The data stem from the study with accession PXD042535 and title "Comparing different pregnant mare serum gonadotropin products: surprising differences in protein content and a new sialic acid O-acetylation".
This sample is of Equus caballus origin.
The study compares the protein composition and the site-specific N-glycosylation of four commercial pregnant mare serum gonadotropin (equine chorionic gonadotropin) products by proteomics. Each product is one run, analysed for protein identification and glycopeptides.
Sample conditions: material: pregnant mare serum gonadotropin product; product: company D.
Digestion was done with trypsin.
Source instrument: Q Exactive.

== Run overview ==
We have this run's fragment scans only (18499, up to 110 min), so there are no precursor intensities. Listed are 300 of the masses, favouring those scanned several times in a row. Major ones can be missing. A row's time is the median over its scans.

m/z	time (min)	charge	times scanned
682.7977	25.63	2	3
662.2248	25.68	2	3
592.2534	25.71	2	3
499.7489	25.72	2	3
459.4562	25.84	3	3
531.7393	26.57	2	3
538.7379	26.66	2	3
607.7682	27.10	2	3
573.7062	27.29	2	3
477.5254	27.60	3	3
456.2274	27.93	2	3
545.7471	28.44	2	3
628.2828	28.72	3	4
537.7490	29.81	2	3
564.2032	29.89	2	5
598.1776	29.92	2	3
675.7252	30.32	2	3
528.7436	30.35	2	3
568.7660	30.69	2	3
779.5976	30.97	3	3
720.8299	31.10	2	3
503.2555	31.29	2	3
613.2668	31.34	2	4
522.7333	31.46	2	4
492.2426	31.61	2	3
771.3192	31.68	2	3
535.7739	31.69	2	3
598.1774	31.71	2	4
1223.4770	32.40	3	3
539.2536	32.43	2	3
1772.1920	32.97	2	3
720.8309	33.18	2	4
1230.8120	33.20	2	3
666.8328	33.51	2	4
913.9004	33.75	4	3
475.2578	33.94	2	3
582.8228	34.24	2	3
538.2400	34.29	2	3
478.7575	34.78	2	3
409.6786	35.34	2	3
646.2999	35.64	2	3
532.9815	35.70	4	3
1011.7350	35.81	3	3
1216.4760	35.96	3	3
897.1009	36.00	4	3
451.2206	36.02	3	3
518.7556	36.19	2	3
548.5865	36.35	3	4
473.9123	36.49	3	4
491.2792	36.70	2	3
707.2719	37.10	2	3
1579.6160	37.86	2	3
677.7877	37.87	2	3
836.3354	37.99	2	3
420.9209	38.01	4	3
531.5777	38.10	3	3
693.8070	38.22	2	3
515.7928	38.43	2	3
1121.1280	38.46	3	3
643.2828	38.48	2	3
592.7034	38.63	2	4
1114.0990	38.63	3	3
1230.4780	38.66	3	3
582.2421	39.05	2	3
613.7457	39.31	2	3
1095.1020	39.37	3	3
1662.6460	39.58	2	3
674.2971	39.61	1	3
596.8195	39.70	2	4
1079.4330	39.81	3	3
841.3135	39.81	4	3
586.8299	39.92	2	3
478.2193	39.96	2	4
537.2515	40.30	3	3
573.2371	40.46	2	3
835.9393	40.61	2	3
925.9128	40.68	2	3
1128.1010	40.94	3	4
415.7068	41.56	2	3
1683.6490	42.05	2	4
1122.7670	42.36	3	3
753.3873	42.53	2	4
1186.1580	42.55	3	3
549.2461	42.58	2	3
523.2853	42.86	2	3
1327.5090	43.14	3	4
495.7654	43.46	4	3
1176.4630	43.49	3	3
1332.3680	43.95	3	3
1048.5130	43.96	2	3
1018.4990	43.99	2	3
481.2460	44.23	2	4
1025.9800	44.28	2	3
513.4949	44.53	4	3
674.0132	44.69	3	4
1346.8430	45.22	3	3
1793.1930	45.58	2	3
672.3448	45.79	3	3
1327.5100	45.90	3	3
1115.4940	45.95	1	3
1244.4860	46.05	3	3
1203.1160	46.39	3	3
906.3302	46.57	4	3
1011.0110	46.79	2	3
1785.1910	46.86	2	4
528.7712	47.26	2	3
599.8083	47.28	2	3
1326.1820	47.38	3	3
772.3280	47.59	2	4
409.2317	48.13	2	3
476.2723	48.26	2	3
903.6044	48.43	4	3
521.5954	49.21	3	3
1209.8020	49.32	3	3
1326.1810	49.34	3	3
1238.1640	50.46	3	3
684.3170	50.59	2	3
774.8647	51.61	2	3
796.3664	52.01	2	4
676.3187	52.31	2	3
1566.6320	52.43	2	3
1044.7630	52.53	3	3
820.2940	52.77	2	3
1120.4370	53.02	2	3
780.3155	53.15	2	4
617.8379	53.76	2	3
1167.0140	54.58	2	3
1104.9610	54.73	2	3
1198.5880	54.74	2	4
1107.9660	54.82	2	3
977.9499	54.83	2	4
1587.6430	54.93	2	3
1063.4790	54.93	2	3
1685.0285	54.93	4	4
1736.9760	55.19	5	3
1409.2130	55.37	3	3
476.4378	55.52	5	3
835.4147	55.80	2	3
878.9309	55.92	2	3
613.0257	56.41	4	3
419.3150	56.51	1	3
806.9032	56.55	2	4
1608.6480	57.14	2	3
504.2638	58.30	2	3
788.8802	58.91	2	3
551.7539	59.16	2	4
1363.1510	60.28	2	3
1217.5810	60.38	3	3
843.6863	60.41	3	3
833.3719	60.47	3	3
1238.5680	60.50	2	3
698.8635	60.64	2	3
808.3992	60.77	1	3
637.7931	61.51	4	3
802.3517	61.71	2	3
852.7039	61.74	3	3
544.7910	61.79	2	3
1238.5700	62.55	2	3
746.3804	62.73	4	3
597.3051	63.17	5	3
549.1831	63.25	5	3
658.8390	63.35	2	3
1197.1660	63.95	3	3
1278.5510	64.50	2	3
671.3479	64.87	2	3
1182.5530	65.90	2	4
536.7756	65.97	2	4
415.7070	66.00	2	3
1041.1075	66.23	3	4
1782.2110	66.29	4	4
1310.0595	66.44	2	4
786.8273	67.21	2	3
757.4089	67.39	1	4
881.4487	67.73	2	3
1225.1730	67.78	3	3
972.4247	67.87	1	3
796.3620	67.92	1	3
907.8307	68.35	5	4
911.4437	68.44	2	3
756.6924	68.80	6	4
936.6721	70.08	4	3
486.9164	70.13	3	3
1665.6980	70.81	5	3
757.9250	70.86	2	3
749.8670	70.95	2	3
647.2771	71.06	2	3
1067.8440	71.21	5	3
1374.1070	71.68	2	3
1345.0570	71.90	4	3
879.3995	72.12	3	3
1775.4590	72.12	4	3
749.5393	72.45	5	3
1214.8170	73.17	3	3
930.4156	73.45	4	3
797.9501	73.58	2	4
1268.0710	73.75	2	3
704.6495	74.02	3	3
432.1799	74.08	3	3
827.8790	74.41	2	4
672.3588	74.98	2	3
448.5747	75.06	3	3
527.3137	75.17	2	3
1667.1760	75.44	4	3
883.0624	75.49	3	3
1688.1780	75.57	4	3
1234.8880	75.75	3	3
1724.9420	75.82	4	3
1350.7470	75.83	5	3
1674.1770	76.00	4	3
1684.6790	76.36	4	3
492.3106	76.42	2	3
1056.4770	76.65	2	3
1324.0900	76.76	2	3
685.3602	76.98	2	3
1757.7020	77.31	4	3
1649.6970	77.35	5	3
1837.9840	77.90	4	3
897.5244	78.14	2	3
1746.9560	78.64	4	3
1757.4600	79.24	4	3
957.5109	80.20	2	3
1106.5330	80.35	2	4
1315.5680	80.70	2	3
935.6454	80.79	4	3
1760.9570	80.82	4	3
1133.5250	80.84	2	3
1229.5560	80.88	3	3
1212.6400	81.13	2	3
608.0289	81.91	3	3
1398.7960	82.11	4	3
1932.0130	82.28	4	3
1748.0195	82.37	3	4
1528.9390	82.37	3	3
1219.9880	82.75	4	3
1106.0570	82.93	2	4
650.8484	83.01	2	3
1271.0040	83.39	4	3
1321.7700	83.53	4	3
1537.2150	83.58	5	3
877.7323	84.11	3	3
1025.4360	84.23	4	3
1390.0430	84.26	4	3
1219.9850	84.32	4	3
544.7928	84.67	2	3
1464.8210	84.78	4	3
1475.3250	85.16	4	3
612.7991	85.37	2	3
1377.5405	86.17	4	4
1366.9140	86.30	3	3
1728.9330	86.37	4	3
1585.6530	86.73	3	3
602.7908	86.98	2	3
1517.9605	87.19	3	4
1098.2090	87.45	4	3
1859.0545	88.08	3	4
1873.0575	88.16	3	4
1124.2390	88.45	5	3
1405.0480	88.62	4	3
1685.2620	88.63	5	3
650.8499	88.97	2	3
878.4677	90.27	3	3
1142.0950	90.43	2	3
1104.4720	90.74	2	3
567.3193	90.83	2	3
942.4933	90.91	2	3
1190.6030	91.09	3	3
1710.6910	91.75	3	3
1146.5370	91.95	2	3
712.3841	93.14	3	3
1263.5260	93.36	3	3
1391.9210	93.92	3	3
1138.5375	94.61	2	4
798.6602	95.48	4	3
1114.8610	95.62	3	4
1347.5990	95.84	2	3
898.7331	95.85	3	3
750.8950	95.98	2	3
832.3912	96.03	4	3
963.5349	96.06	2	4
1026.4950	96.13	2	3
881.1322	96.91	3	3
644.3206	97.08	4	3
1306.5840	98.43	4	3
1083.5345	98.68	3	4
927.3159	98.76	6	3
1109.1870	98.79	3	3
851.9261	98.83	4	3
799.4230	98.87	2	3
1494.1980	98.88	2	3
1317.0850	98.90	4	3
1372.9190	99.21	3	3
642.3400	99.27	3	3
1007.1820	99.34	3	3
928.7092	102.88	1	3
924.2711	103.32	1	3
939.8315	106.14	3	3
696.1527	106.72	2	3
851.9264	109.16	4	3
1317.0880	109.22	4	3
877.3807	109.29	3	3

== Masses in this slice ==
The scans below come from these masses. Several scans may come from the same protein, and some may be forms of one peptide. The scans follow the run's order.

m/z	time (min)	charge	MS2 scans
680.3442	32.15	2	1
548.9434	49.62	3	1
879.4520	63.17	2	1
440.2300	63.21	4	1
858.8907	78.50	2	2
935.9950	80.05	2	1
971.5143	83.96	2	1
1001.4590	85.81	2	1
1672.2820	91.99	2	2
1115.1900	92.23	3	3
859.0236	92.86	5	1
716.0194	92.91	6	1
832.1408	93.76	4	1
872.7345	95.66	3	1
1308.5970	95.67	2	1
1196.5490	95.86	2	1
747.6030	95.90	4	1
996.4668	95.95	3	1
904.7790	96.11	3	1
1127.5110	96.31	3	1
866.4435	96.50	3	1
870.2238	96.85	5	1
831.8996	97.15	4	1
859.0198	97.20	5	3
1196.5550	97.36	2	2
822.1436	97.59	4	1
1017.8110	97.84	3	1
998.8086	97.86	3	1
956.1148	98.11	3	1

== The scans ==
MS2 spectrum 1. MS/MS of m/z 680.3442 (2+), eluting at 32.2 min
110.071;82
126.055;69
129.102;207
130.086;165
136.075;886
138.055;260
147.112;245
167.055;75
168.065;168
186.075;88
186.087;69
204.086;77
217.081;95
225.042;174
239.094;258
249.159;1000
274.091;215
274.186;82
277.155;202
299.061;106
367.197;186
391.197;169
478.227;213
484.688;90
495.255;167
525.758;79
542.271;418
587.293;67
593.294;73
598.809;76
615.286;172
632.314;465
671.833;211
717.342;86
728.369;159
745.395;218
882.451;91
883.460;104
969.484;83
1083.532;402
Top candidate: YINSHIHQGYK
Conf.: 0.99
Protein: Alpha-2-HS-glycoprotein (AHSG, A0A5F5Q0V8)
Marked peaks: 147.11 y1+; 367.20 y3+; 495.26 y4+; 632.31 y5+; 745.40 y6+; 882.45 y7+; 969.48 y8+; 1083.53 y9+; 542.27 y9++; 598.81 y10++; 277.16 b2+; 391.20 b3+; 478.23 b4+; 615.29 b5+; 728.37 b6+; 525.76 b9++; 129.10 y1-H2O+; 130.09 y1-NH3+; 249.16 a2+; 587.29 a5+; 671.83 precursor-NH3++; 186.09 internal QG; 110.07 imm. H; 136.08 imm. Y

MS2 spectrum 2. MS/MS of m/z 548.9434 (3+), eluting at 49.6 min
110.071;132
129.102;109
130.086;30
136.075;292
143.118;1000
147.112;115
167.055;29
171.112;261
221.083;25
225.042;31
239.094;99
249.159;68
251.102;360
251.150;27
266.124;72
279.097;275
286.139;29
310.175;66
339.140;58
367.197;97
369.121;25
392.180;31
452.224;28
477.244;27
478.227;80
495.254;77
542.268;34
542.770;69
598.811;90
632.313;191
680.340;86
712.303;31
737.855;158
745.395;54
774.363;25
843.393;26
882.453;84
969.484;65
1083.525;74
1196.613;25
Relative to scan 1, this peptide measures about 285.13 Da heavier. Recurring here: that scan's y4+, y5+, y6+, y7+, y8+, y9+, y9++ and y10++.
Top candidate: AVDYINSHIHQGYK
Conf.: 0.99
Protein: Alpha-2-HS-glycoprotein (AHSG, A0A5F5Q0V8)
Marked peaks: 147.11 y1+; 310.18 y2+; 367.20 y3+; 495.25 y4+; 632.31 y5+; 745.40 y6+; 882.45 y7+; 969.48 y8+; 1083.53 y9+; 542.27 y9++; 1196.61 y10+; 598.81 y10++; 680.34 y11++; 737.86 y12++; 171.11 b2+; 286.14 b3+; 129.10 y1-H2O+; 130.09 y1-NH3+; 477.24 y4-H2O+; 478.23 y4-NH3+; 143.12 a2+; 251.10 internal DY-CO; 251.15 internal HI; 266.12 internal HQ; 279.10 internal DY; 339.14 internal NSH; 392.18 internal DYI; 452.22 internal INSH; 110.07 imm. H; 136.08 imm. Y

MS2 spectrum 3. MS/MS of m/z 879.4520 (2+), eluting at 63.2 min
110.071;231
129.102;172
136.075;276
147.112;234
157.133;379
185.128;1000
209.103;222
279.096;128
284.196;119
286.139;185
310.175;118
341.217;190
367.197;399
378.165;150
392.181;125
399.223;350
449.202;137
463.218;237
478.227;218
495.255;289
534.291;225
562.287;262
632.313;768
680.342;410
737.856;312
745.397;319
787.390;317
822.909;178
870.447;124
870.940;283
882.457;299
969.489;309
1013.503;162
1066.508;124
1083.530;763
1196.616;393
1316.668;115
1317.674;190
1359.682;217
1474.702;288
Against scan 2, the neutral mass is about 113.08 Da heavier. Recurring here: that scan's y5+, y6+, y7+, y8+, y9+, y10+, y11++ and y12++. Shifted by that mass: scan 2's b2+ to 284.20 (b3+ here), b3+ to 399.22 (b4+ here).
Top candidate: LAVDYINSHIHQGYK
Conf.: 0.99
Protein: Alpha-2-HS-glycoprotein (AHSG, A0A5F5Q0V8)
Marked peaks: 147.11 y1+; 310.18 y2+; 367.20 y3+; 495.26 y4+; 632.31 y5+; 745.40 y6+; 882.46 y7+; 969.49 y8+; 1083.53 y9+; 1196.62 y10+; 1359.68 y11+; 680.34 y11++; 1474.70 y12+; 737.86 y12++; 787.39 y13++; 822.91 y14++; 185.13 b2+; 284.20 b3+; 399.22 b4+; 562.29 b5+; 1013.50 b9+; 129.10 y1-H2O+; 478.23 y4-NH3+; 1066.51 y9-NH3+; 157.13 a2+; 534.29 a5+; 870.45 precursor-H2O++; 870.94 precursor-NH3++; 279.10 internal DY; 286.14 internal AVD; 378.17 internal VDY; 392.18 internal DYI; 449.20 internal AVDY; 110.07 imm. H; 136.08 imm. Y

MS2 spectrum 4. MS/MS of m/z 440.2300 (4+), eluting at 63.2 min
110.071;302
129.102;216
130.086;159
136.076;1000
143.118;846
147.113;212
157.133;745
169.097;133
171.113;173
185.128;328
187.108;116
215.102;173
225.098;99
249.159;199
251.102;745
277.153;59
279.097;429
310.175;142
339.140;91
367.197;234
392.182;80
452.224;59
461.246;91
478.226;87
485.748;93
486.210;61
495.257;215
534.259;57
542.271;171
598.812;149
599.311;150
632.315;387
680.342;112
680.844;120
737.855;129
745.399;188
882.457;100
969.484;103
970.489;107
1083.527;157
The same neutral mass as scan 3, at another charge and at about the same time. Recurring here: that scan's y4+, y5+, y6+, y7+, y8+, y9+, y11++ and y12++.
Top candidate: LAVDYINSHIHQGYK
Conf.: 0.99
Protein: Alpha-2-HS-glycoprotein (AHSG, A0A5F5Q0V8)
Marked peaks: 147.11 y1+; 310.18 y2+; 367.20 y3+; 495.26 y4+; 632.32 y5+; 745.40 y6+; 882.46 y7+; 969.48 y8+; 1083.53 y9+; 542.27 y9++; 598.81 y10++; 680.34 y11++; 737.86 y12++; 185.13 b2+; 129.10 y1-H2O+; 130.09 y1-NH3+; 478.23 y4-NH3+; 157.13 a2+; 143.12 internal AV-CO; 171.11 internal AV; 187.11 internal VD-CO; 215.10 internal VD; 225.10 internal SH; 249.16 internal YI-CO; 251.10 internal DY-CO; 277.15 internal YI; 279.10 internal DY; 339.14 internal NSH; 392.18 internal DYI; 452.22 internal INSH; 486.21 internal HQGY; 110.07 imm. H; 136.08 imm. Y; 599.31 y10++ iso1; 680.84 y11++ iso1; 970.49 y8+ iso1

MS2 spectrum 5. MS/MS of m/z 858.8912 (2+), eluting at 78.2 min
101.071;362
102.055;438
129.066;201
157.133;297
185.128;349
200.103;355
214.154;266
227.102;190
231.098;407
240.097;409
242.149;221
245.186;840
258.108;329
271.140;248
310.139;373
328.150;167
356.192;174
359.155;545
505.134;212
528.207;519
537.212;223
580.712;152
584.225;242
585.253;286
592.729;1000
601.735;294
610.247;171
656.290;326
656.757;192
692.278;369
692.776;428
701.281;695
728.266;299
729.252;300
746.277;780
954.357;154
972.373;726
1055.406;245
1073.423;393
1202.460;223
Top candidate: QLNC(+57.02)DDPETEQAALL
Conf.: 0.99
Protein: Alpha-2-HS-glycoprotein (AHSG, A0A5F5Q0V8)
Marked peaks: 245.19 y2+; 242.15 b2+; 356.19 b3+; 746.28 b6+; 972.37 b8+; 1073.42 b9+; 1202.46 b10+; 728.27 b6-H2O+; 729.25 b6-NH3+; 954.36 b8-H2O+; 1055.41 b9-H2O+; 101.07 a1+; 214.15 a2+; 271.14 internal QAA; 310.14 internal PET-H2O; 328.15 internal PET; 359.16 internal TEQ; 505.13 internal NC(+57.02)DD; 585.25 internal PETEQ; 656.29 internal PETEQA; 102.06 imm. E

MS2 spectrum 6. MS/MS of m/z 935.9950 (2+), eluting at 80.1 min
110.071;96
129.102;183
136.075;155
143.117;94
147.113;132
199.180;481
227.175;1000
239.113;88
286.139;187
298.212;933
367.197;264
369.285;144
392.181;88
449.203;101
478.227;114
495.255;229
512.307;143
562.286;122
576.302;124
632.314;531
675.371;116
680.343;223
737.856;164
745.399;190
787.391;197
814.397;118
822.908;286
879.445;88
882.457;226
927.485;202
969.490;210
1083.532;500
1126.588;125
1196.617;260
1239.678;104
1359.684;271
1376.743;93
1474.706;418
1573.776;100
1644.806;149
Against scan 4, the neutral mass is about 113.08 Da heavier. Recurring here: scan 4's y4+, y5+, y6+, y7+, y8+, y9+, y11++ and y12++. Moved by the same mass: that scan's b2+ to 298.21 (b3+ here).
Top candidate: LLAVDYINSHIHQGYK
Conf.: 0.99
Protein: Alpha-2-HS-glycoprotein (AHSG, A0A5F5Q0V8)
Marked peaks: 147.11 y1+; 367.20 y3+; 495.26 y4+; 632.31 y5+; 745.40 y6+; 882.46 y7+; 969.49 y8+; 1083.53 y9+; 1196.62 y10+; 1359.68 y11+; 680.34 y11++; 1474.71 y12+; 737.86 y12++; 1573.78 y13+; 787.39 y13++; 1644.81 y14+; 822.91 y14++; 879.45 y15++; 227.18 b2+; 298.21 b3+; 512.31 b5+; 675.37 b6+; 1126.59 b10+; 1239.68 b11+; 1376.74 b12+; 129.10 y1-H2O+; 478.23 y4-NH3+; 814.40 y14-NH3++; 199.18 a2+; 927.49 precursor-NH3++; 286.14 internal AVD; 392.18 internal DYI; 449.20 internal AVDY; 110.07 imm. H; 136.08 imm. Y

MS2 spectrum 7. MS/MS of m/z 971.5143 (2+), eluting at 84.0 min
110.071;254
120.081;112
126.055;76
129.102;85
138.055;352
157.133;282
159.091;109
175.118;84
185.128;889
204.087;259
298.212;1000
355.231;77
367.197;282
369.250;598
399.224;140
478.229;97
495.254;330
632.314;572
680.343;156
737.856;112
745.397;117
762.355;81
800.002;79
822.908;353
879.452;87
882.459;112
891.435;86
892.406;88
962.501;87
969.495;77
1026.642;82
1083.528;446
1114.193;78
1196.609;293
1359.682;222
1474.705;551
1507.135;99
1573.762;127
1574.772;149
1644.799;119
Against scan 6, this peptide measures about 71.04 Da heavier. Shared peaks include that scan's y11+, y11++, y12+, y12++, y13+, y14+, y14++ and y15++. Shifted by that mass: that scan's b2+ to 298.21 (b3+ here), b3+ to 369.25 (b4+ here).
Top candidate: ALLAVDYINSHIHQGYK
Conf.: 0.99
Protein: Alpha-2-HS-glycoprotein (AHSG, A0A5F5Q0V8)
Marked peaks: 367.20 y3+; 495.25 y4+; 632.31 y5+; 745.40 y6+; 882.46 y7+; 969.50 y8+; 1083.53 y9+; 1196.61 y10+; 1359.68 y11+; 680.34 y11++; 1474.71 y12+; 737.86 y12++; 1573.76 y13+; 1644.80 y14+; 822.91 y14++; 879.45 y15++; 185.13 b2+; 298.21 b3+; 369.25 b4+; 129.10 y1-H2O+; 478.23 y4-NH3+; 157.13 a2+; 962.50 precursor-H2O++; 399.22 internal LAVD; 110.07 imm. H; 1574.77 y13+ iso1

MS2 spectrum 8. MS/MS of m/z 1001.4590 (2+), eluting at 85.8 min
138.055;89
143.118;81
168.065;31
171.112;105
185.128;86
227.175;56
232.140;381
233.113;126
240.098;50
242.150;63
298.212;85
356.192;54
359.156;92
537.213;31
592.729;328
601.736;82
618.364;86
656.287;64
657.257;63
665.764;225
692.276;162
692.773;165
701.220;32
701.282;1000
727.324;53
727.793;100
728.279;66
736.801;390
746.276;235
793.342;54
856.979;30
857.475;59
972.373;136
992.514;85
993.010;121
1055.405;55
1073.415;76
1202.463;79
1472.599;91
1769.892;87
Compared with scan 5, the neutral mass is about 285.14 Da heavier. Shared peaks include that scan's b2+, b3+, b6+, b8+, b9+ and b10+.
Top candidate: QLNC(+57.02)DDPETEQAALLAVD
Conf.: 0.90
Protein: Alpha-2-HS-glycoprotein (AHSG, A0A5F5Q0V8)
Marked peaks: 233.11 y2+; 242.15 b2+; 356.19 b3+; 746.28 b6+; 972.37 b8+; 1073.42 b9+; 1202.46 b10+; 1472.60 b13+; 1055.41 b9-H2O+

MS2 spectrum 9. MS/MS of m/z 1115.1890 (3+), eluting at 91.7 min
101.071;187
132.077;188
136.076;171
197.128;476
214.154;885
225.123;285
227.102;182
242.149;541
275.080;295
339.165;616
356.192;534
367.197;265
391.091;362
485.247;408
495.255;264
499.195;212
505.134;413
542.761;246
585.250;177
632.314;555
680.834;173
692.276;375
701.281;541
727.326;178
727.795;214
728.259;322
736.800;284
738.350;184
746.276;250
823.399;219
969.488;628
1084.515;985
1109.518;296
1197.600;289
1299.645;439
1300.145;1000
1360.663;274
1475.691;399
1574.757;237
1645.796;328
Compared with scan 8, the neutral mass is about 1341.64 Da heavier. The peaks in common include that scan's b2+, b3+ and b6+. Moved by the same mass: that scan's y2+ to 1574.76 (y13+ here).
Top candidate: QLNC(+57.02)DDPETEQAALLAVDYIN(+0.98)SHIHQGYK
Conf.: 0.90
Protein: Alpha-2-HS-glycoprotein (AHSG, A0A5F5Q0V8)
Marked peaks: 367.20 y3+; 495.26 y4+; 632.31 y5+; 969.49 y8+; 485.25 y8++; 1084.52 y9+; 542.76 y9++; 1197.60 y10+; 1360.66 y11+; 680.83 y11++; 1475.69 y12+; 738.35 y12++; 1574.76 y13+; 1645.80 y14+; 823.40 y14++; 1299.65 y23++; 242.15 b2+; 356.19 b3+; 746.28 b6+; 225.12 b2-NH3+; 339.17 b3-NH3+; 499.20 b4-NH3+; 728.26 b6-H2O+; 101.07 a1+; 214.15 a2+; 1109.52 precursor-NH3+++; 227.10 internal PE; 275.08 internal NC(+57.02); 391.09 internal C(+57.02)DD; 505.13 internal NC(+57.02)DD; 585.25 internal PETEQ; 136.08 imm. Y; 1300.15 y23++ iso1

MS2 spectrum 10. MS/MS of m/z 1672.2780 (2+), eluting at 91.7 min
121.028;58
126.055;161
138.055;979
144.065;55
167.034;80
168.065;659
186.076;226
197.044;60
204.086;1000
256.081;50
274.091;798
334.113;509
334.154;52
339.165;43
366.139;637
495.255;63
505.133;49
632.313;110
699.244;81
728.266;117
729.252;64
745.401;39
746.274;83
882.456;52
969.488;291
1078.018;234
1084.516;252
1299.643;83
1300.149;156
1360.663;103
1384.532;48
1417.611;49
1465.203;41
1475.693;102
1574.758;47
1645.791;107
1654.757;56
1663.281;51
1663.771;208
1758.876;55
The same neutral mass as scan 9, at another charge and at about the same time. Recurring here: that scan's y5+, y8+, y9+, y11+, y12+, y13+, y14+ and y23++.
Top candidate: QLNC(+57.02)DDPETEQAALLAVDYIN(+0.98)SHIHQGYK
Conf.: 0.90
Protein: Alpha-2-HS-glycoprotein (AHSG, A0A5F5Q0V8)
Marked peaks: 495.26 y4+; 632.31 y5+; 745.40 y6+; 882.46 y7+; 969.49 y8+; 1084.52 y9+; 1360.66 y11+; 1475.69 y12+; 1574.76 y13+; 1645.79 y14+; 1758.88 y15+; 1299.64 y23++; 746.27 b6+; 339.17 b3-NH3+; 728.27 b6-H2O+; 729.25 b6-NH3+; 1384.53 b12-NH3+; 1663.28 precursor-H2O++; 1663.77 precursor-NH3++; 505.13 internal NC(+57.02)DD; 1300.15 y23++ iso1

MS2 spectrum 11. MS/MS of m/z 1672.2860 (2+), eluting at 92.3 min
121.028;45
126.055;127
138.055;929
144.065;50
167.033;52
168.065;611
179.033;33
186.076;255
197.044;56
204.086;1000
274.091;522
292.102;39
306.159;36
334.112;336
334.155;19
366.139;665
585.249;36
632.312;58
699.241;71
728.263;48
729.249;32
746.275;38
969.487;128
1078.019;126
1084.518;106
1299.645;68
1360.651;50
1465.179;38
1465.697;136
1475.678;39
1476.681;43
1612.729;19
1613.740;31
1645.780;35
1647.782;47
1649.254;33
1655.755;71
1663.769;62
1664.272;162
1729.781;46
The same neutral mass as scan 9, at another charge. Shared peaks include scan 9's b6+, y5+, y8+, y9+, y11+, y12+, y14+ and y23++.
Top candidate: QLNC(+57.02)DDPETEQAALLAVDYIN(+0.98)SHIHQGYK
Conf.: 0.90
Protein: Alpha-2-HS-glycoprotein (AHSG, A0A5F5Q0V8)
Marked peaks: 632.31 y5+; 969.49 y8+; 1084.52 y9+; 1360.65 y11+; 1475.68 y12+; 1645.78 y14+; 1299.65 y23++; 746.28 b6+; 728.26 b6-H2O+; 729.25 b6-NH3+; 1663.77 precursor-NH3++; 1476.68 y12+ iso1; 1664.27 precursor-NH3++ iso1

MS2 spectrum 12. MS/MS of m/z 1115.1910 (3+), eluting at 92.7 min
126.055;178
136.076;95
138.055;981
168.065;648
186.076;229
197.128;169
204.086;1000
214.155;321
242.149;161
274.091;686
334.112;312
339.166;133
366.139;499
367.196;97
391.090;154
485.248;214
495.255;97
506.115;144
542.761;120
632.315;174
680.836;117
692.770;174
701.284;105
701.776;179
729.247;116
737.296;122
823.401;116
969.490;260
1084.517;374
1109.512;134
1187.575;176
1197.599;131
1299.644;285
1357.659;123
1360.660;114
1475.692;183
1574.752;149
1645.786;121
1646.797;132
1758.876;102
Same precursor as scan 9. Shared peaks include that scan's y10+, y11+, y11++, y12+, y13+, y14+, y14++ and y23++.
Top candidate: QLNC(+57.02)DDPETEQAALLAVDYIN(+0.98)SHIHQGYK
Conf.: 0.90
Protein: Alpha-2-HS-glycoprotein (AHSG, A0A5F5Q0V8)
Marked peaks: 367.20 y3+; 495.26 y4+; 632.32 y5+; 969.49 y8+; 485.25 y8++; 1084.52 y9+; 542.76 y9++; 1197.60 y10+; 1360.66 y11+; 680.84 y11++; 1475.69 y12+; 1574.75 y13+; 1645.79 y14+; 823.40 y14++; 1758.88 y15+; 1299.64 y23++; 242.15 b2+; 339.17 b3-NH3+; 729.25 b6-NH3+; 214.16 a2+; 1109.51 precursor-NH3+++; 391.09 internal C(+57.02)DD; 136.08 imm. Y; 1646.80 y14+ iso1

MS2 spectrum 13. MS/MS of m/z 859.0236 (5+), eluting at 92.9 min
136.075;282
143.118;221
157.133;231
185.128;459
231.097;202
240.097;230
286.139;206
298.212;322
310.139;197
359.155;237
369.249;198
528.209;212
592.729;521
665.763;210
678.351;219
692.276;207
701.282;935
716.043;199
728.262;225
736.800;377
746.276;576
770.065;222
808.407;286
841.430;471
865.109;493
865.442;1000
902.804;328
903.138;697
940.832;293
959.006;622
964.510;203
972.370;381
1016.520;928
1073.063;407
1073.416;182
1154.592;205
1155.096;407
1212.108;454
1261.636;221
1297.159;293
Against scan 12, the neutral mass is about 947.53 Da heavier. Shifted by that mass, divided by the ion's charge: that scan's y8++ to 959.01 (y16++ here), y9++ to 1016.52 (y17++ here), y11++ to 1154.59 (y19++ here), y14++ to 1297.16 (y22++ here).
Top candidate: QLNC(+57.02)DDPETEQAALLAVDYIN(+0.98)SHIHQGYKHVLNQIDK
Conf.: 0.50
Other possibilities: QLNC(+57.02)DDPETEQAALLAVDYINSHIHQGYKHVLN(+0.98)QIDK [0.10]
Protein: Alpha-2-HS-glycoprotein (AHSG, A0A5F5Q0V8), if the peptide is right
Marked peaks (first sequence): 959.01 y16++; 1016.52 y17++; 1073.06 y18++; 1154.59 y19++; 770.07 y19+++; 1212.11 y20++; 808.41 y20+++; 1261.64 y21++; 841.43 y21+++; 1297.16 y22++; 865.11 y22+++; 902.80 y23+++; 746.28 b6+; 972.37 b8+; 1073.42 b9+; 728.26 b6-H2O+; 157.13 internal AL-CO; 185.13 internal AL; 231.10 internal ET; 286.14 internal AVD; 298.21 internal ALL; 359.16 internal TEQ; 369.25 internal AALL; 136.08 imm. Y; 865.44 y22+++ iso1; 903.14 y23+++ iso1; 1155.10 y19++ iso1

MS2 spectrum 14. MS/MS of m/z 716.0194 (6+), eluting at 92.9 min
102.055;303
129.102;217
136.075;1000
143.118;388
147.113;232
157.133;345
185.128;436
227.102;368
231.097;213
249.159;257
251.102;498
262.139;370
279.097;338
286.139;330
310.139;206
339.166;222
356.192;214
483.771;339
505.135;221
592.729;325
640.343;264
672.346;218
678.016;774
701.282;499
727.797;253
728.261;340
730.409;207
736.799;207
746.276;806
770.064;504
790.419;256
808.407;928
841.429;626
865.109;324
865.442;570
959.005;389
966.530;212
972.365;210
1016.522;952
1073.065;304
Relative to scan 9, this peptide measures about 947.53 Da heavier. The peaks in common include that scan's b3+ and b6+. Shifted by that mass, divided by the ion's charge: that scan's y8++ to 959.01 (y16++ here), y9++ to 1016.52 (y17++ here).
Top candidate: QLNC(+57.02)DDPETEQAALLAVDYIN(+0.98)SHIHQGYKHVLNQIDK
Conf.: 0.85
Protein: Alpha-2-HS-glycoprotein (AHSG, A0A5F5Q0V8)
Marked peaks: 147.11 y1+; 262.14 y2+; 730.41 y6+; 966.53 y8+; 483.77 y8++; 790.42 y13++; 959.01 y16++; 1016.52 y17++; 678.02 y17+++; 1073.07 y18++; 770.06 y19+++; 808.41 y20+++; 841.43 y21+++; 865.11 y22+++; 356.19 b3+; 746.28 b6+; 972.37 b8+; 129.10 y1-H2O+; 339.17 b3-NH3+; 728.26 b6-H2O+; 157.13 internal AL-CO; 185.13 internal AL; 227.10 internal PE; 231.10 internal ET; 251.10 internal DY-CO; 279.10 internal DY; 286.14 internal AVD; 505.14 internal NC(+57.02)DD; 102.06 imm. E; 136.08 imm. Y; 865.44 y22+++ iso1

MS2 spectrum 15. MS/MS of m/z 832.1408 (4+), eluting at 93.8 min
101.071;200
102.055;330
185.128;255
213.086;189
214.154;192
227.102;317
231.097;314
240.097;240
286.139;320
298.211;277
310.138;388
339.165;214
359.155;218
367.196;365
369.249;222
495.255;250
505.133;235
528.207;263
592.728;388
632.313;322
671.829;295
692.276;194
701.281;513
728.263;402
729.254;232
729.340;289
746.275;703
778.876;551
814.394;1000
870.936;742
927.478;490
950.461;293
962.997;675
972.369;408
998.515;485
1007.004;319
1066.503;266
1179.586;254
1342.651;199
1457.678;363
Compared with scan 10, this peptide measures about 18.01 Da lighter. Shared peaks include scan 10's b6+, y4+ and y5+. Moved by the same mass: scan 10's y9+ to 1066.50, y11+ to 1342.65, y12+ to 1457.68.
Top candidate: QLNC(+57.02)DDPETEQAALLAVDYIN(-17.03)SHIHQGYK
Conf.: 0.70
Protein: Alpha-2-HS-glycoprotein (AHSG, A0A5F5Q0V8), if the peptide is right
Marked peaks: 367.20 y3+; 495.26 y4+; 632.31 y5+; 1066.50 y9+; 1179.59 y10+; 1342.65 y11+; 671.83 y11++; 1457.68 y12+; 729.34 y12++; 778.88 y13++; 814.39 y14++; 870.94 y15++; 927.48 y16++; 963.00 y17++; 998.52 y18++; 746.28 b6+; 972.37 b8+; 339.17 b3-NH3+; 728.26 b6-H2O+; 729.25 b6-NH3+; 101.07 a1+; 214.15 a2+; 185.13 internal AL; 213.09 internal DP; 227.10 internal PE; 231.10 internal ET; 286.14 internal AVD; 298.21 internal ALL; 359.16 internal TEQ; 369.25 internal AALL; 505.13 internal NC(+57.02)DD; 102.06 imm. E

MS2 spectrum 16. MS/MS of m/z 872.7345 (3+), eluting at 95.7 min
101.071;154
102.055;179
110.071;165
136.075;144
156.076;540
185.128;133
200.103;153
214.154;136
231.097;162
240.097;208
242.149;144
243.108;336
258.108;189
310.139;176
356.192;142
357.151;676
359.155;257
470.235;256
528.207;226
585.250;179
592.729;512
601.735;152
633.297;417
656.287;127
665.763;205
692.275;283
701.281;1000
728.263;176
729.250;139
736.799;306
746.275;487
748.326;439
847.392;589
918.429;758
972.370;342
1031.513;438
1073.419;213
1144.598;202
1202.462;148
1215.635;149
Compared with scan 8, the neutral mass is about 614.28 Da heavier. The peaks in common include that scan's b2+, b3+, b6+, b8+, b9+ and b10+. Moved by the same mass: that scan's y2+ to 847.39 (y7+ here).
Top candidate: QLNC(+57.02)DDPETEQAALLAVDYINSH
Conf.: 0.99
Protein: Alpha-2-HS-glycoprotein (AHSG, A0A5F5Q0V8)
Marked peaks: 156.08 y1+; 243.11 y2+; 357.15 y3+; 470.24 y4+; 633.30 y5+; 748.33 y6+; 847.39 y7+; 918.43 y8+; 1031.51 y9+; 1144.60 y10+; 1215.64 y11+; 242.15 b2+; 356.19 b3+; 746.28 b6+; 972.37 b8+; 1073.42 b9+; 1202.46 b10+; 728.26 b6-H2O+; 729.25 b6-NH3+; 101.07 a1+; 214.15 a2+; 185.13 internal AL; 200.10 internal QA; 231.10 internal ET; 240.10 internal EQ-H2O; 258.11 internal EQ; 359.16 internal TEQ; 585.25 internal PETEQ; 656.29 internal PETEQA; 102.06 imm. E; 110.07 imm. H; 136.08 imm. Y

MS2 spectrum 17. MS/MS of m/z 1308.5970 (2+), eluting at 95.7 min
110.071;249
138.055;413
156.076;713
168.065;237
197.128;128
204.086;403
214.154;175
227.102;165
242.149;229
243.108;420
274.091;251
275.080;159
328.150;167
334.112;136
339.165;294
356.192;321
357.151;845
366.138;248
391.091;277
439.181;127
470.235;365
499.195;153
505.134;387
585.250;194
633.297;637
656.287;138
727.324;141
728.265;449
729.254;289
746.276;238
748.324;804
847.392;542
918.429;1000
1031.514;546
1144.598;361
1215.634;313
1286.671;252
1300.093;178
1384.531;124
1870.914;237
The same neutral mass as scan 16, in a different charge state and at about the same time. The peaks in common include scan 16's y4+, y5+, y6+, y7+, y8+, y9+, y10+ and y11+.
Top candidate: QLNC(+57.02)DDPETEQAALLAVDYINSH
Conf.: 0.99
Protein: Alpha-2-HS-glycoprotein (AHSG, A0A5F5Q0V8)
Marked peaks: 156.08 y1+; 243.11 y2+; 357.15 y3+; 470.24 y4+; 633.30 y5+; 748.32 y6+; 847.39 y7+; 918.43 y8+; 1031.51 y9+; 1144.60 y10+; 1215.63 y11+; 1286.67 y12+; 1870.91 y17+; 242.15 b2+; 356.19 b3+; 746.28 b6+; 339.17 b3-NH3+; 499.20 b4-NH3+; 728.27 b6-H2O+; 729.25 b6-NH3+; 1384.53 b12-NH3+; 214.15 a2+; 1300.09 precursor-NH3++; 227.10 internal PE; 275.08 internal NC(+57.02); 328.15 internal PET; 391.09 internal C(+57.02)DD; 505.13 internal NC(+57.02)DD; 585.25 internal PETEQ; 656.29 internal PETEQA; 110.07 imm. H

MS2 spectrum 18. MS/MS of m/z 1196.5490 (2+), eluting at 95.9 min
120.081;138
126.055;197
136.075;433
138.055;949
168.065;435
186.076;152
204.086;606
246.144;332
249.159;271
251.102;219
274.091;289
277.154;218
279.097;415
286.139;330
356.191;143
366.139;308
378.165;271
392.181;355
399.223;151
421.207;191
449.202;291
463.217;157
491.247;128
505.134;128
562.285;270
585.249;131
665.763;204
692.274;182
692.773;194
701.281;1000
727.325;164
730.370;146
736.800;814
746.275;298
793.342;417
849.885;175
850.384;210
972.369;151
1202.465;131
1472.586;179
Compared with scan 17, the neutral mass is about 224.10 Da lighter. Shared peaks include that scan's b3+ and b6+. Shifted by that mass: scan 17's y4+ to 246.14 (y2+ here).
Top candidate: QLNC(+57.02)DDPETEQAALLAVDYIN
Conf.: 0.90
Protein: Alpha-2-HS-glycoprotein (AHSG, A0A5F5Q0V8)
Marked peaks: 246.14 y2+; 356.19 b3+; 746.28 b6+; 972.37 b8+; 1202.47 b10+; 1472.59 b13+; 392.18 y3-NH3+; 136.08 imm. Y

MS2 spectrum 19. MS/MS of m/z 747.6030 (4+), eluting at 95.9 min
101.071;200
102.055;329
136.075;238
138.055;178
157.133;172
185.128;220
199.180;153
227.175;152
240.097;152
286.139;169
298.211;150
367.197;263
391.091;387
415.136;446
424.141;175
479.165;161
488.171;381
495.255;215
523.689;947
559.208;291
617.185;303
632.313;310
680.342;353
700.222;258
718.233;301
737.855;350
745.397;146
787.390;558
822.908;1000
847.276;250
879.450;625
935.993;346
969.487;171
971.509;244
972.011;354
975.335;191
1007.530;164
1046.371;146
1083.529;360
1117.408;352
Compared with scan 7, this peptide measures about 1045.37 Da heavier. Shared peaks include scan 7's y5+, y6+, y8+, y9+, y11++, y12++, y14++ and y15++.
Top candidate: C(+57.02)DDPETEQAALLAVDYINSHIHQGYK
Conf.: 0.99
Protein: Alpha-2-HS-glycoprotein (AHSG, A0A5F5Q0V8)
Marked peaks: 367.20 y3+; 495.26 y4+; 632.31 y5+; 745.40 y6+; 969.49 y8+; 1083.53 y9+; 680.34 y11++; 737.86 y12++; 787.39 y13++; 822.91 y14++; 879.45 y15++; 935.99 y16++; 971.51 y17++; 391.09 b3+; 617.19 b5+; 718.23 b6+; 847.28 b7+; 975.34 b8+; 1046.37 b9+; 1117.41 b10+; 700.22 b6-H2O+; 157.13 internal AL-CO; 185.13 internal AL; 199.18 internal LL-CO; 227.18 internal LL; 286.14 internal AVD; 298.21 internal ALL; 101.07 imm. Q; 102.06 imm. E; 136.08 imm. Y; 972.01 y17++ iso1

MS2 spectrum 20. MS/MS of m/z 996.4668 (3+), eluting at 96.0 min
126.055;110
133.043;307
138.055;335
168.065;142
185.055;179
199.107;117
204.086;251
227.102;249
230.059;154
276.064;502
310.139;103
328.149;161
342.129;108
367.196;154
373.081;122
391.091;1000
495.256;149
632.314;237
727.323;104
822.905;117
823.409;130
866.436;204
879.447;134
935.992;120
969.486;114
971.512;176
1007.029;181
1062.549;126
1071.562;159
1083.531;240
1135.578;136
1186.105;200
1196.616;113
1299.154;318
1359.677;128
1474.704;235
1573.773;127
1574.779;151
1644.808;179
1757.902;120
Same neutral mass as scan 19, in a different charge state and at about the same time. The peaks in common include that scan's y4+, y5+, y8+, y9+, y14++, y15++, y16++ and y17++.
Top candidate: C(+57.02)DDPETEQAALLAVDYINSHIHQGYK
Conf.: 0.99
Protein: Alpha-2-HS-glycoprotein (AHSG, A0A5F5Q0V8)
Marked peaks: 367.20 y3+; 495.26 y4+; 632.31 y5+; 969.49 y8+; 1083.53 y9+; 1196.62 y10+; 1359.68 y11+; 1474.70 y12+; 1573.77 y13+; 1644.81 y14+; 822.91 y14++; 1757.90 y15+; 879.45 y15++; 935.99 y16++; 971.51 y17++; 1007.03 y18++; 1135.58 y20++; 1186.11 y21++; 1299.15 y23++; 866.44 y23+++; 276.06 b2+; 391.09 b3+; 1062.55 y19-NH3++; 373.08 b3-H2O+; 133.04 a1+; 199.11 internal PE-CO; 227.10 internal PE; 310.14 internal PET-H2O; 328.15 internal PET; 342.13 internal DPE; 823.41 y14++ iso1; 1574.78 y13+ iso1

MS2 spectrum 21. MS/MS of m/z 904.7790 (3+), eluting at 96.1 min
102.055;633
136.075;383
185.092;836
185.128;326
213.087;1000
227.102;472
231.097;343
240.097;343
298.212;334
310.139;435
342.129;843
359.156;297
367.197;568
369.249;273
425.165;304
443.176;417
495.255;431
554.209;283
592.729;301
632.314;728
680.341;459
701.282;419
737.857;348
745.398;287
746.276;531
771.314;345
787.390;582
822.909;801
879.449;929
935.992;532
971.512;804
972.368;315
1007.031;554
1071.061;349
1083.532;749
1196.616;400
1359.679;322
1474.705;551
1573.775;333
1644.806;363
Against scan 20, the neutral mass is about 275.06 Da lighter. The peaks in common include that scan's y12+, y13+, y14+, y14++, y15++, y16++, y17++ and y18++.
Top candidate: DPETEQAALLAVDYINSHIHQGYK
Conf.: 0.99
Protein: Alpha-2-HS-glycoprotein (AHSG, A0A5F5Q0V8)
Marked peaks: 367.20 y3+; 495.26 y4+; 632.31 y5+; 745.40 y6+; 1083.53 y9+; 1196.62 y10+; 1359.68 y11+; 680.34 y11++; 1474.71 y12+; 737.86 y12++; 1573.78 y13+; 787.39 y13++; 1644.81 y14+; 822.91 y14++; 879.45 y15++; 935.99 y16++; 971.51 y17++; 1007.03 y18++; 1071.06 y19++; 213.09 b2+; 342.13 b3+; 443.18 b4+; 771.31 b7+; 425.17 b4-H2O+; 554.21 b5-H2O+; 185.09 a2+; 185.13 internal AL; 227.10 internal PE; 231.10 internal ET; 298.21 internal ALL; 359.16 internal TEQ; 369.25 internal AALL; 102.06 imm. E; 136.08 imm. Y

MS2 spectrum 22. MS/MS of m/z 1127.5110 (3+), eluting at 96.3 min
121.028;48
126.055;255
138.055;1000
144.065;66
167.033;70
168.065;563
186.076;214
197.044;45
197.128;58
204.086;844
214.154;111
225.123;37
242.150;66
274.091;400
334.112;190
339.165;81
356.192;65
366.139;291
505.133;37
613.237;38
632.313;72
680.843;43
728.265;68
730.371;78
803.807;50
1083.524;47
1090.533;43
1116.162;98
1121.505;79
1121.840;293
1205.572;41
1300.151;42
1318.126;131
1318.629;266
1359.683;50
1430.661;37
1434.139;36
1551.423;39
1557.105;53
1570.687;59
Top candidate: QLNC(+57.02)DDPETEQAALLAVDYINSHIHQGYK with a calcium ion in place of two protons (+37.947 Da) (unlocalised)
Conf.: 0.40
Protein: Alpha-2-HS-glycoprotein (AHSG, A0A5F5Q0V8), if the peptide is right
Marked peaks: 632.31 y5+; 1083.52 y9+; 1359.68 y11+; 1318.13 y23++; 242.15 b2+; 356.19 b3+; 225.12 b2-NH3+; 339.17 b3-NH3+; 613.24 b5-H2O+; 728.27 b6-H2O+; 214.15 a2+; 1121.51 precursor-H2O+++; 1121.84 precursor-NH3+++; 1318.63 y23++ iso1

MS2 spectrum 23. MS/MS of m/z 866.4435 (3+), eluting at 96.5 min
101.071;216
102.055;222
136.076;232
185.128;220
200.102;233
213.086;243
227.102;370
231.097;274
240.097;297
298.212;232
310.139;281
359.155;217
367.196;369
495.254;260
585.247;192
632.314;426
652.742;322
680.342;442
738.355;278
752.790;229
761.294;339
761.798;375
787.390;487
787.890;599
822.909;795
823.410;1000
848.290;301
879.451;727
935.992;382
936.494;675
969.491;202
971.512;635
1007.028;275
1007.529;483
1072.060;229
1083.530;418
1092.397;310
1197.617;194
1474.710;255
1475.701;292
Relative to scan 21, the neutral mass is about 115.01 Da lighter. Shared peaks include that scan's y11++, y12+, y13++, y14++, y15++, y16++, y17++ and y18++.
Top candidate: PETEQAALLAVDYINSHIHQGYK
Conf.: 0.90
Protein: Alpha-2-HS-glycoprotein (AHSG, A0A5F5Q0V8)
Marked peaks: 367.20 y3+; 495.25 y4+; 632.31 y5+; 969.49 y8+; 1083.53 y9+; 680.34 y11++; 1474.71 y12+; 787.39 y13++; 822.91 y14++; 879.45 y15++; 935.99 y16++; 971.51 y17++; 1007.03 y18++; 227.10 b2+; 585.25 b5+; 310.14 b3-H2O+; 185.13 internal AL; 200.10 internal QA; 213.09 internal ET-H2O; 231.10 internal ET; 298.21 internal ALL; 359.16 internal TEQ; 101.07 imm. Q; 102.06 imm. E; 136.08 imm. Y; 787.89 y13++ iso1; 823.41 y14++ iso1; 936.49 y16++ iso1; 1007.53 y18++ iso1; 1475.70 y12+ iso1

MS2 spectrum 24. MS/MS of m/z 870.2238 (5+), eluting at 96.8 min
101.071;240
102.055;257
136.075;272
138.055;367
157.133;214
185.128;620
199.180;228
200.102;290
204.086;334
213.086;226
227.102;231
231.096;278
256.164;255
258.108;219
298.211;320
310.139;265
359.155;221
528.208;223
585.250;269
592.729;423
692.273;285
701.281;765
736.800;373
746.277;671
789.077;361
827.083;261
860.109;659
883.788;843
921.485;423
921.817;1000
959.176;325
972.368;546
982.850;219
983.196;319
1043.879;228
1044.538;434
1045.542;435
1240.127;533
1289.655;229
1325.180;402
Top candidate: QLNC(+57.02)DDPETEQAALLAVDYINSHIHQGYKH(+57.02)VLNQIDK
Conf.: 0.10
Other possibilities: QLNC(+57.02)DDPETEQAALLAVDYINSH(+57.02)IHQGYKHVLNQIDK [0.10]; QLNC(+57.02)DDPETEQAALLAVDYINSHIH(+57.02)QGYKHVLNQIDK [0.10]
Protein: Alpha-2-HS-glycoprotein (AHSG, A0A5F5Q0V8), if the peptide is right
Marked peaks (first sequence): 1044.54 y17++; 1240.13 y20++; 827.08 y20+++; 1289.66 y21++; 860.11 y21+++; 1325.18 y22++; 883.79 y22+++; 921.49 y23+++; 959.18 y24+++; 982.85 y25+++; 746.28 b6+; 972.37 b8+; 101.07 a1+; 157.13 internal AL-CO; 185.13 internal AL; 200.10 internal QA; 213.09 internal DP; 227.10 internal PE; 231.10 internal ET; 256.16 internal AAL; 258.11 internal EQ; 298.21 internal ALL; 359.16 internal TEQ; 585.25 internal PETEQ; 102.06 imm. E; 136.08 imm. Y; 921.82 y23+++ iso1

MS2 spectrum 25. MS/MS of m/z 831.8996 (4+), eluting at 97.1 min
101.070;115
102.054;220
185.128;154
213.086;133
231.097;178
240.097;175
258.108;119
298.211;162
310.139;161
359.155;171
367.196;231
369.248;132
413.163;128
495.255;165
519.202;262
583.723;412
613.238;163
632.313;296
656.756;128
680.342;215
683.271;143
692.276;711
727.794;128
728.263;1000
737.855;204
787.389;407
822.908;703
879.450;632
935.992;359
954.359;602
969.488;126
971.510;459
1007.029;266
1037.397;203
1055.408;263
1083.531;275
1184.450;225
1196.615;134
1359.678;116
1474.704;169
Top candidate: QLNC(+57.02)D(-18.01)DPETEQAALLAVDYINSHIHQGYK
Conf.: 0.35
Other possibilities: QLNC(+57.02)DD(-18.01)PETEQAALLAVDYINSHIHQGYK [0.35]; QLNC(+57.02)DDPE(-18.01)TEQAALLAVDYINSHIHQGYK [0.05]
Protein: Alpha-2-HS-glycoprotein (AHSG, A0A5F5Q0V8), if the peptide is right
Marked peaks (first sequence): 367.20 y3+; 495.26 y4+; 632.31 y5+; 969.49 y8+; 1083.53 y9+; 1196.62 y10+; 1359.68 y11+; 680.34 y11++; 1474.70 y12+; 737.86 y12++; 787.39 y13++; 822.91 y14++; 879.45 y15++; 935.99 y16++; 971.51 y17++; 1007.03 y18++; 613.24 b5+; 728.26 b6+; 954.36 b8+; 1055.41 b9+; 1184.45 b10+; 1037.40 b9-H2O+; 101.07 a1+; 185.13 internal AL; 213.09 internal DP; 231.10 internal ET; 240.10 internal EQ-H2O; 258.11 internal EQ; 298.21 internal ALL; 359.16 internal TEQ; 369.25 internal AALL; 102.05 imm. E

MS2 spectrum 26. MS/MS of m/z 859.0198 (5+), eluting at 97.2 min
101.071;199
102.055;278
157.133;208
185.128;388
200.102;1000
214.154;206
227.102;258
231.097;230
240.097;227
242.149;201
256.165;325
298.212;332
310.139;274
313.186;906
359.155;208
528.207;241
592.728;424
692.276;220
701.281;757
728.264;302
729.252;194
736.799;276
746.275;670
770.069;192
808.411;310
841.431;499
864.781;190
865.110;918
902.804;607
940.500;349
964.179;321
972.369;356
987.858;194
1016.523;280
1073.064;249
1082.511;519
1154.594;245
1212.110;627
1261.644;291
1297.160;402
Top candidate: QLNC(+57.02)DDPETEQAALLAVDYINSHIHQGYKHVLN(+0.98)QIDK
Conf.: 0.25
Other possibilities: QLNC(+57.02)DDPETEQAALLAVDYIN(+0.98)SHIHQGYKHVLNQIDK [0.20]; QLNC(+57.02)DDPETEQAALLAVDYINSHIHQGYKHVLNQ(+0.98)IDK [0.10]; QLNC(+57.02)DDPETEQAALLAVDYINSHIHQ(+0.98)GYKHVLNQIDK [0.10]
Protein: Alpha-2-HS-glycoprotein (AHSG, A0A5F5Q0V8), if the peptide is right
Marked peaks (first sequence): 1016.52 y17++; 1073.06 y18++; 1154.59 y19++; 770.07 y19+++; 1212.11 y20++; 808.41 y20+++; 1261.64 y21++; 841.43 y21+++; 1297.16 y22++; 865.11 y22+++; 902.80 y23+++; 940.50 y24+++; 964.18 y25+++; 987.86 y26+++; 242.15 b2+; 746.28 b6+; 972.37 b8+; 728.26 b6-H2O+; 729.25 b6-NH3+; 101.07 a1+; 214.15 a2+; 157.13 internal AL-CO; 185.13 internal AL; 200.10 internal QA; 227.10 internal PE; 231.10 internal ET; 256.17 internal AAL; 298.21 internal ALL; 359.16 internal TEQ; 102.06 imm. E

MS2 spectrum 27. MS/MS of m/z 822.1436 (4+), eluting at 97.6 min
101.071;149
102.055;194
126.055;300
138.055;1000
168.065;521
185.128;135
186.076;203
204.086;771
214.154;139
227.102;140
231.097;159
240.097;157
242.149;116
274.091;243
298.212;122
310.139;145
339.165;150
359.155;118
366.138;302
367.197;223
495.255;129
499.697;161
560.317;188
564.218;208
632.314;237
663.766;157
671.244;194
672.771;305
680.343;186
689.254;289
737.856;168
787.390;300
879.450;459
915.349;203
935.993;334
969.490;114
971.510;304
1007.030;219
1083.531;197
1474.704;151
Compared with scan 10, this peptide measures about 58.00 Da lighter. The peaks in common include scan 10's y4+, y5+ and y8+.
Top candidate: QLNCDDPETEQAALLAVDYINSHIHQGYK
Conf.: 0.99
Protein: Alpha-2-HS-glycoprotein (AHSG, A0A5F5Q0V8)
Marked peaks: 367.20 y3+; 495.26 y4+; 632.31 y5+; 969.49 y8+; 1083.53 y9+; 680.34 y11++; 1474.70 y12+; 737.86 y12++; 787.39 y13++; 879.45 y15++; 935.99 y16++; 971.51 y17++; 1007.03 y18++; 242.15 b2+; 689.25 b6+; 915.35 b8+; 339.17 b3-NH3+; 671.24 b6-H2O+; 101.07 a1+; 214.15 a2+; 185.13 internal AL; 227.10 internal PE; 231.10 internal ET; 298.21 internal ALL; 359.16 internal TEQ; 102.06 imm. E

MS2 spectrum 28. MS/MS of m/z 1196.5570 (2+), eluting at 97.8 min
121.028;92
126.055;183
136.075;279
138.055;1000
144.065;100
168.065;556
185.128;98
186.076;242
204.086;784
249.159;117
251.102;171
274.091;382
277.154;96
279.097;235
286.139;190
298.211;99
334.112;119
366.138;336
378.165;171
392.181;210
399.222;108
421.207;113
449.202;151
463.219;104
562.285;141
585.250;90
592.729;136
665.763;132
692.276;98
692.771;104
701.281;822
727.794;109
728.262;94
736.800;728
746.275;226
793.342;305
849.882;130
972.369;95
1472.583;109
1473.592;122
The same precursor as scan 18, but 2 min later. Shared peaks include that scan's b6+, b8+ and b13+.
Top candidate: QLNC(+57.02)DDPETEQAALLAVDYIN
Conf.: 0.60
Protein: Alpha-2-HS-glycoprotein (AHSG, A0A5F5Q0V8), if the peptide is right
Marked peaks: 746.28 b6+; 972.37 b8+; 1472.58 b13+; 392.18 y3-NH3+; 728.26 b6-H2O+; 136.08 imm. Y; 1473.59 b13+ iso1

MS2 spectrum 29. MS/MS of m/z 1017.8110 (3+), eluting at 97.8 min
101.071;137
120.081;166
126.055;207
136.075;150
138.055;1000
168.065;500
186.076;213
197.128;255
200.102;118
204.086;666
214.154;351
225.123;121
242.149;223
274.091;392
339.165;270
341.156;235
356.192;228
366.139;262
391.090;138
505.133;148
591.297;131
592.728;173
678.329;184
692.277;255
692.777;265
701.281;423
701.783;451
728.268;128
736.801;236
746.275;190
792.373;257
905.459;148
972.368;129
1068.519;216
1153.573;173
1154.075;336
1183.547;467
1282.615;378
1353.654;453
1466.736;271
Compared with scan 16, the neutral mass is about 435.23 Da heavier. Shared peaks include that scan's b2+, b3+, b6+ and b8+. Shifted by that mass: that scan's y1+ to 591.30 (y5+ here), y2+ to 678.33 (y6+ here), y3+ to 792.37 (y7+ here), y4+ to 905.46 (y8+ here), y5+ to 1068.52 (y9+ here).
Top candidate: QLNC(+57.02)DDPETEQAALLAVDYINSHIHQG
Conf.: 0.99
Protein: Alpha-2-HS-glycoprotein (AHSG, A0A5F5Q0V8)
Marked peaks: 341.16 y3+; 591.30 y5+; 678.33 y6+; 792.37 y7+; 905.46 y8+; 1068.52 y9+; 1183.55 y10+; 1282.62 y11+; 1353.65 y12+; 1466.74 y13+; 1153.57 y21++; 242.15 b2+; 356.19 b3+; 746.28 b6+; 972.37 b8+; 225.12 b2-NH3+; 339.17 b3-NH3+; 728.27 b6-H2O+; 101.07 a1+; 214.15 a2+; 200.10 internal QA; 391.09 internal C(+57.02)DD; 505.13 internal NC(+57.02)DD; 136.08 imm. Y; 1154.08 y21++ iso1

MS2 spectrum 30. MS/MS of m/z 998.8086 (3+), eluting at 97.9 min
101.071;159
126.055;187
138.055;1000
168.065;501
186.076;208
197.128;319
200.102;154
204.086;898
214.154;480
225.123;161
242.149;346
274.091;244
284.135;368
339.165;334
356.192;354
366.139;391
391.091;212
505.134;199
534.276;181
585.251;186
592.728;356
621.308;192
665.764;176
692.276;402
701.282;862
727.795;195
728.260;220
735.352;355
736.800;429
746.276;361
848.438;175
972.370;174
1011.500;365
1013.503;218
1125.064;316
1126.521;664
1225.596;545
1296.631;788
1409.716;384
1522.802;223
Against scan 29, this peptide measures about 57.01 Da lighter. Recurring here: scan 29's b2+, b3+, b6+ and b8+. Shifted by that mass: scan 29's y5+ to 534.28 (y4+ here), y6+ to 621.31 (y5+ here), y7+ to 735.35 (y6+ here), y8+ to 848.44 (y7+ here), y9+ to 1011.50 (y8+ here).
Top candidate: QLNC(+57.02)DDPETEQAALLAVDYINSHIHQ
Conf.: 0.90
Protein: Alpha-2-HS-glycoprotein (AHSG, A0A5F5Q0V8)
Marked peaks: 284.14 y2+; 534.28 y4+; 621.31 y5+; 735.35 y6+; 848.44 y7+; 1011.50 y8+; 1126.52 y9+; 1225.60 y10+; 1296.63 y11+; 1409.72 y12+; 1522.80 y13+; 1125.06 y20++; 242.15 b2+; 356.19 b3+; 746.28 b6+; 972.37 b8+; 225.12 b2-NH3+; 339.17 b3-NH3+; 728.26 b6-H2O+; 101.07 a1+; 214.15 a2+; 200.10 internal QA; 391.09 internal C(+57.02)DD; 505.13 internal NC(+57.02)DD; 585.25 internal PETEQ

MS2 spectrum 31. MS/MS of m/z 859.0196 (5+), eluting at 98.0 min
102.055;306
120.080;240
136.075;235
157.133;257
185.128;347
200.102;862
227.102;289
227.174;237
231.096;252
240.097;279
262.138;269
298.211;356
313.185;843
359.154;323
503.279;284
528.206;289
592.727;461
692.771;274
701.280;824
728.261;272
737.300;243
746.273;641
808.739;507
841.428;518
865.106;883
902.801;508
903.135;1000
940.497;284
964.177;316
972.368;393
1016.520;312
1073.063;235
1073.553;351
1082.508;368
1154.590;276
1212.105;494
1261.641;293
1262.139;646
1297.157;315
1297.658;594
Top candidate: QLNC(+57.02)DDPETEQAALLAVDYINSHIHQGYKHVLN(+0.98)QIDK
Conf.: 0.45
Other possibilities: QLNC(+57.02)DDPETEQAALLAVDYIN(+0.98)SHIHQGYKHVLNQIDK [0.25]; QLNC(+57.02)DDPETEQAALLAVDYINSHIHQ(+0.98)GYKHVLNQIDK [0.10]
Protein: Alpha-2-HS-glycoprotein (AHSG, A0A5F5Q0V8), if the peptide is right
Marked peaks (first sequence): 262.14 y2+; 503.28 y4+; 1016.52 y17++; 1073.06 y18++; 1154.59 y19++; 1212.11 y20++; 1261.64 y21++; 841.43 y21+++; 1297.16 y22++; 865.11 y22+++; 902.80 y23+++; 940.50 y24+++; 964.18 y25+++; 1073.55 y28+++; 746.27 b6+; 972.37 b8+; 728.26 b6-H2O+; 157.13 internal AL-CO; 185.13 internal AL; 200.10 internal QA; 227.10 internal PE; 227.17 internal LL; 231.10 internal ET; 298.21 internal ALL; 359.15 internal TEQ; 102.06 imm. E; 136.08 imm. Y; 903.14 y23+++ iso1; 1262.14 y21++ iso1; 1297.66 y22++ iso1

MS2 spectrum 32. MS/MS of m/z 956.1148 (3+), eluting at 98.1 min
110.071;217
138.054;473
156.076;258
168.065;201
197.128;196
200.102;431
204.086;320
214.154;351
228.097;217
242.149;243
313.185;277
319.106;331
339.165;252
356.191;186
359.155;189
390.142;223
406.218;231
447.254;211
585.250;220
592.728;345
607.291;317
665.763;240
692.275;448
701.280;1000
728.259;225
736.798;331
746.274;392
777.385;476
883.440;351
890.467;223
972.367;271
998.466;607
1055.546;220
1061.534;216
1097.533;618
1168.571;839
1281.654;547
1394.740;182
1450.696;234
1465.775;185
Relative to scan 30, this peptide measures about 128.08 Da lighter. Recurring here: that scan's b2+, b3+, b6+ and b8+. Shifted by that mass: that scan's y10+ to 1097.53 (y9+ here), y11+ to 1168.57 (y10+ here), y12+ to 1281.65 (y11+ here), y13+ to 1394.74 (y12+ here).
Top candidate: QLNC(+57.02)DDPETEQAALLAVDYINSHIH
Conf.: 0.99
Protein: Alpha-2-HS-glycoprotein (AHSG, A0A5F5Q0V8)
Marked peaks: 156.08 y1+; 406.22 y3+; 607.29 y5+; 883.44 y7+; 998.47 y8+; 1097.53 y9+; 1168.57 y10+; 1281.65 y11+; 1394.74 y12+; 1465.78 y13+; 242.15 b2+; 356.19 b3+; 746.27 b6+; 972.37 b8+; 339.17 b3-NH3+; 728.26 b6-H2O+; 214.15 a2+; 200.10 internal QA; 359.16 internal TEQ; 585.25 internal PETEQ; 110.07 imm. H

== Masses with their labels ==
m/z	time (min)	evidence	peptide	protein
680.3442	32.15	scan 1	YINSHIHQGYK	AHSG
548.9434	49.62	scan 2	AVDYINSHIHQGYK	AHSG
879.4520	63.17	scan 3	LAVDYINSHIHQGYK	AHSG
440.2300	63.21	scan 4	LAVDYINSHIHQGYK	AHSG
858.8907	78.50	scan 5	QLNC(+57.02)DDPETEQAALL	AHSG
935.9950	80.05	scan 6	LLAVDYINSHIHQGYK	AHSG
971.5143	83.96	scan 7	ALLAVDYINSHIHQGYK	AHSG
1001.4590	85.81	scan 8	QLNC(+57.02)DDPETEQAALLAVD	AHSG
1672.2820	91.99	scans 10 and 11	QLNC(+57.02)DDPETEQAALLAVDYIN(+0.98)SHIHQGYK	AHSG
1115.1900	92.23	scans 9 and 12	QLNC(+57.02)DDPETEQAALLAVDYIN(+0.98)SHIHQGYK	AHSG
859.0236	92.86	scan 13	QLNC(+57.02)DDPETEQAALLAVDYIN(+0.98)SHIHQGYKHVLNQIDK (uncertain)	AHSG, if the peptide is right
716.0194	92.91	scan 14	QLNC(+57.02)DDPETEQAALLAVDYIN(+0.98)SHIHQGYKHVLNQIDK	AHSG
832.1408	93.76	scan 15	QLNC(+57.02)DDPETEQAALLAVDYIN(-17.03)SHIHQGYK (uncertain)	AHSG, if the peptide is right
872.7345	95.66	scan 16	QLNC(+57.02)DDPETEQAALLAVDYINSH	AHSG
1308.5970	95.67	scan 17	QLNC(+57.02)DDPETEQAALLAVDYINSH	AHSG
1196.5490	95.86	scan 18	QLNC(+57.02)DDPETEQAALLAVDYIN	AHSG
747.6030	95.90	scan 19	C(+57.02)DDPETEQAALLAVDYINSHIHQGYK	AHSG
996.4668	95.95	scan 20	C(+57.02)DDPETEQAALLAVDYINSHIHQGYK	AHSG
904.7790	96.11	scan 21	DPETEQAALLAVDYINSHIHQGYK	AHSG
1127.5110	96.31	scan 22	QLNC(+57.02)DDPETEQAALLAVDYINSHIHQGYK, carrying a calcium ion in place of two protons (+37.947 Da) at an undetermined site (only a guess)	AHSG, if the peptide is right
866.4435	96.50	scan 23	PETEQAALLAVDYINSHIHQGYK	AHSG
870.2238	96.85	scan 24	QLNC(+57.02)DDPETEQAALLAVDYINSHIHQGYKH(+57.02)VLNQIDK (only a guess)	AHSG, if the peptide is right
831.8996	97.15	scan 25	QLNC(+57.02)D(-18.01)DPETEQAALLAVDYINSHIHQGYK (only a guess)	AHSG, if the peptide is right
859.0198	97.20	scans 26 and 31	QLNC(+57.02)DDPETEQAALLAVDYINSHIHQGYKHVLN(+0.98)QIDK (only a guess)	AHSG, if the peptide is right
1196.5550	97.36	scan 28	QLNC(+57.02)DDPETEQAALLAVDYIN (uncertain)	AHSG, if the peptide is right
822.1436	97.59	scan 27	QLNCDDPETEQAALLAVDYINSHIHQGYK	AHSG
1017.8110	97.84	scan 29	QLNC(+57.02)DDPETEQAALLAVDYINSHIHQG	AHSG
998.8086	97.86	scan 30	QLNC(+57.02)DDPETEQAALLAVDYINSHIHQ	AHSG
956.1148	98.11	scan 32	QLNC(+57.02)DDPETEQAALLAVDYINSHIH	AHSG

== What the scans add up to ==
- Scans 1, 2, 3, 4, 5, 6, 7, 8, 9, 10, 11, 12, 14, 16, 17, 18, 19, 20, 21, 23, 27, 29, 30 and 32: 17 peptides of Alpha-2-HS-glycoprotein (AHSG, A0A5F5Q0V8). These scans cover residues 29-65 of its 363 residues. Scans 13, 15, 22, 24, 25, 26, 28 and 31 may belong here too.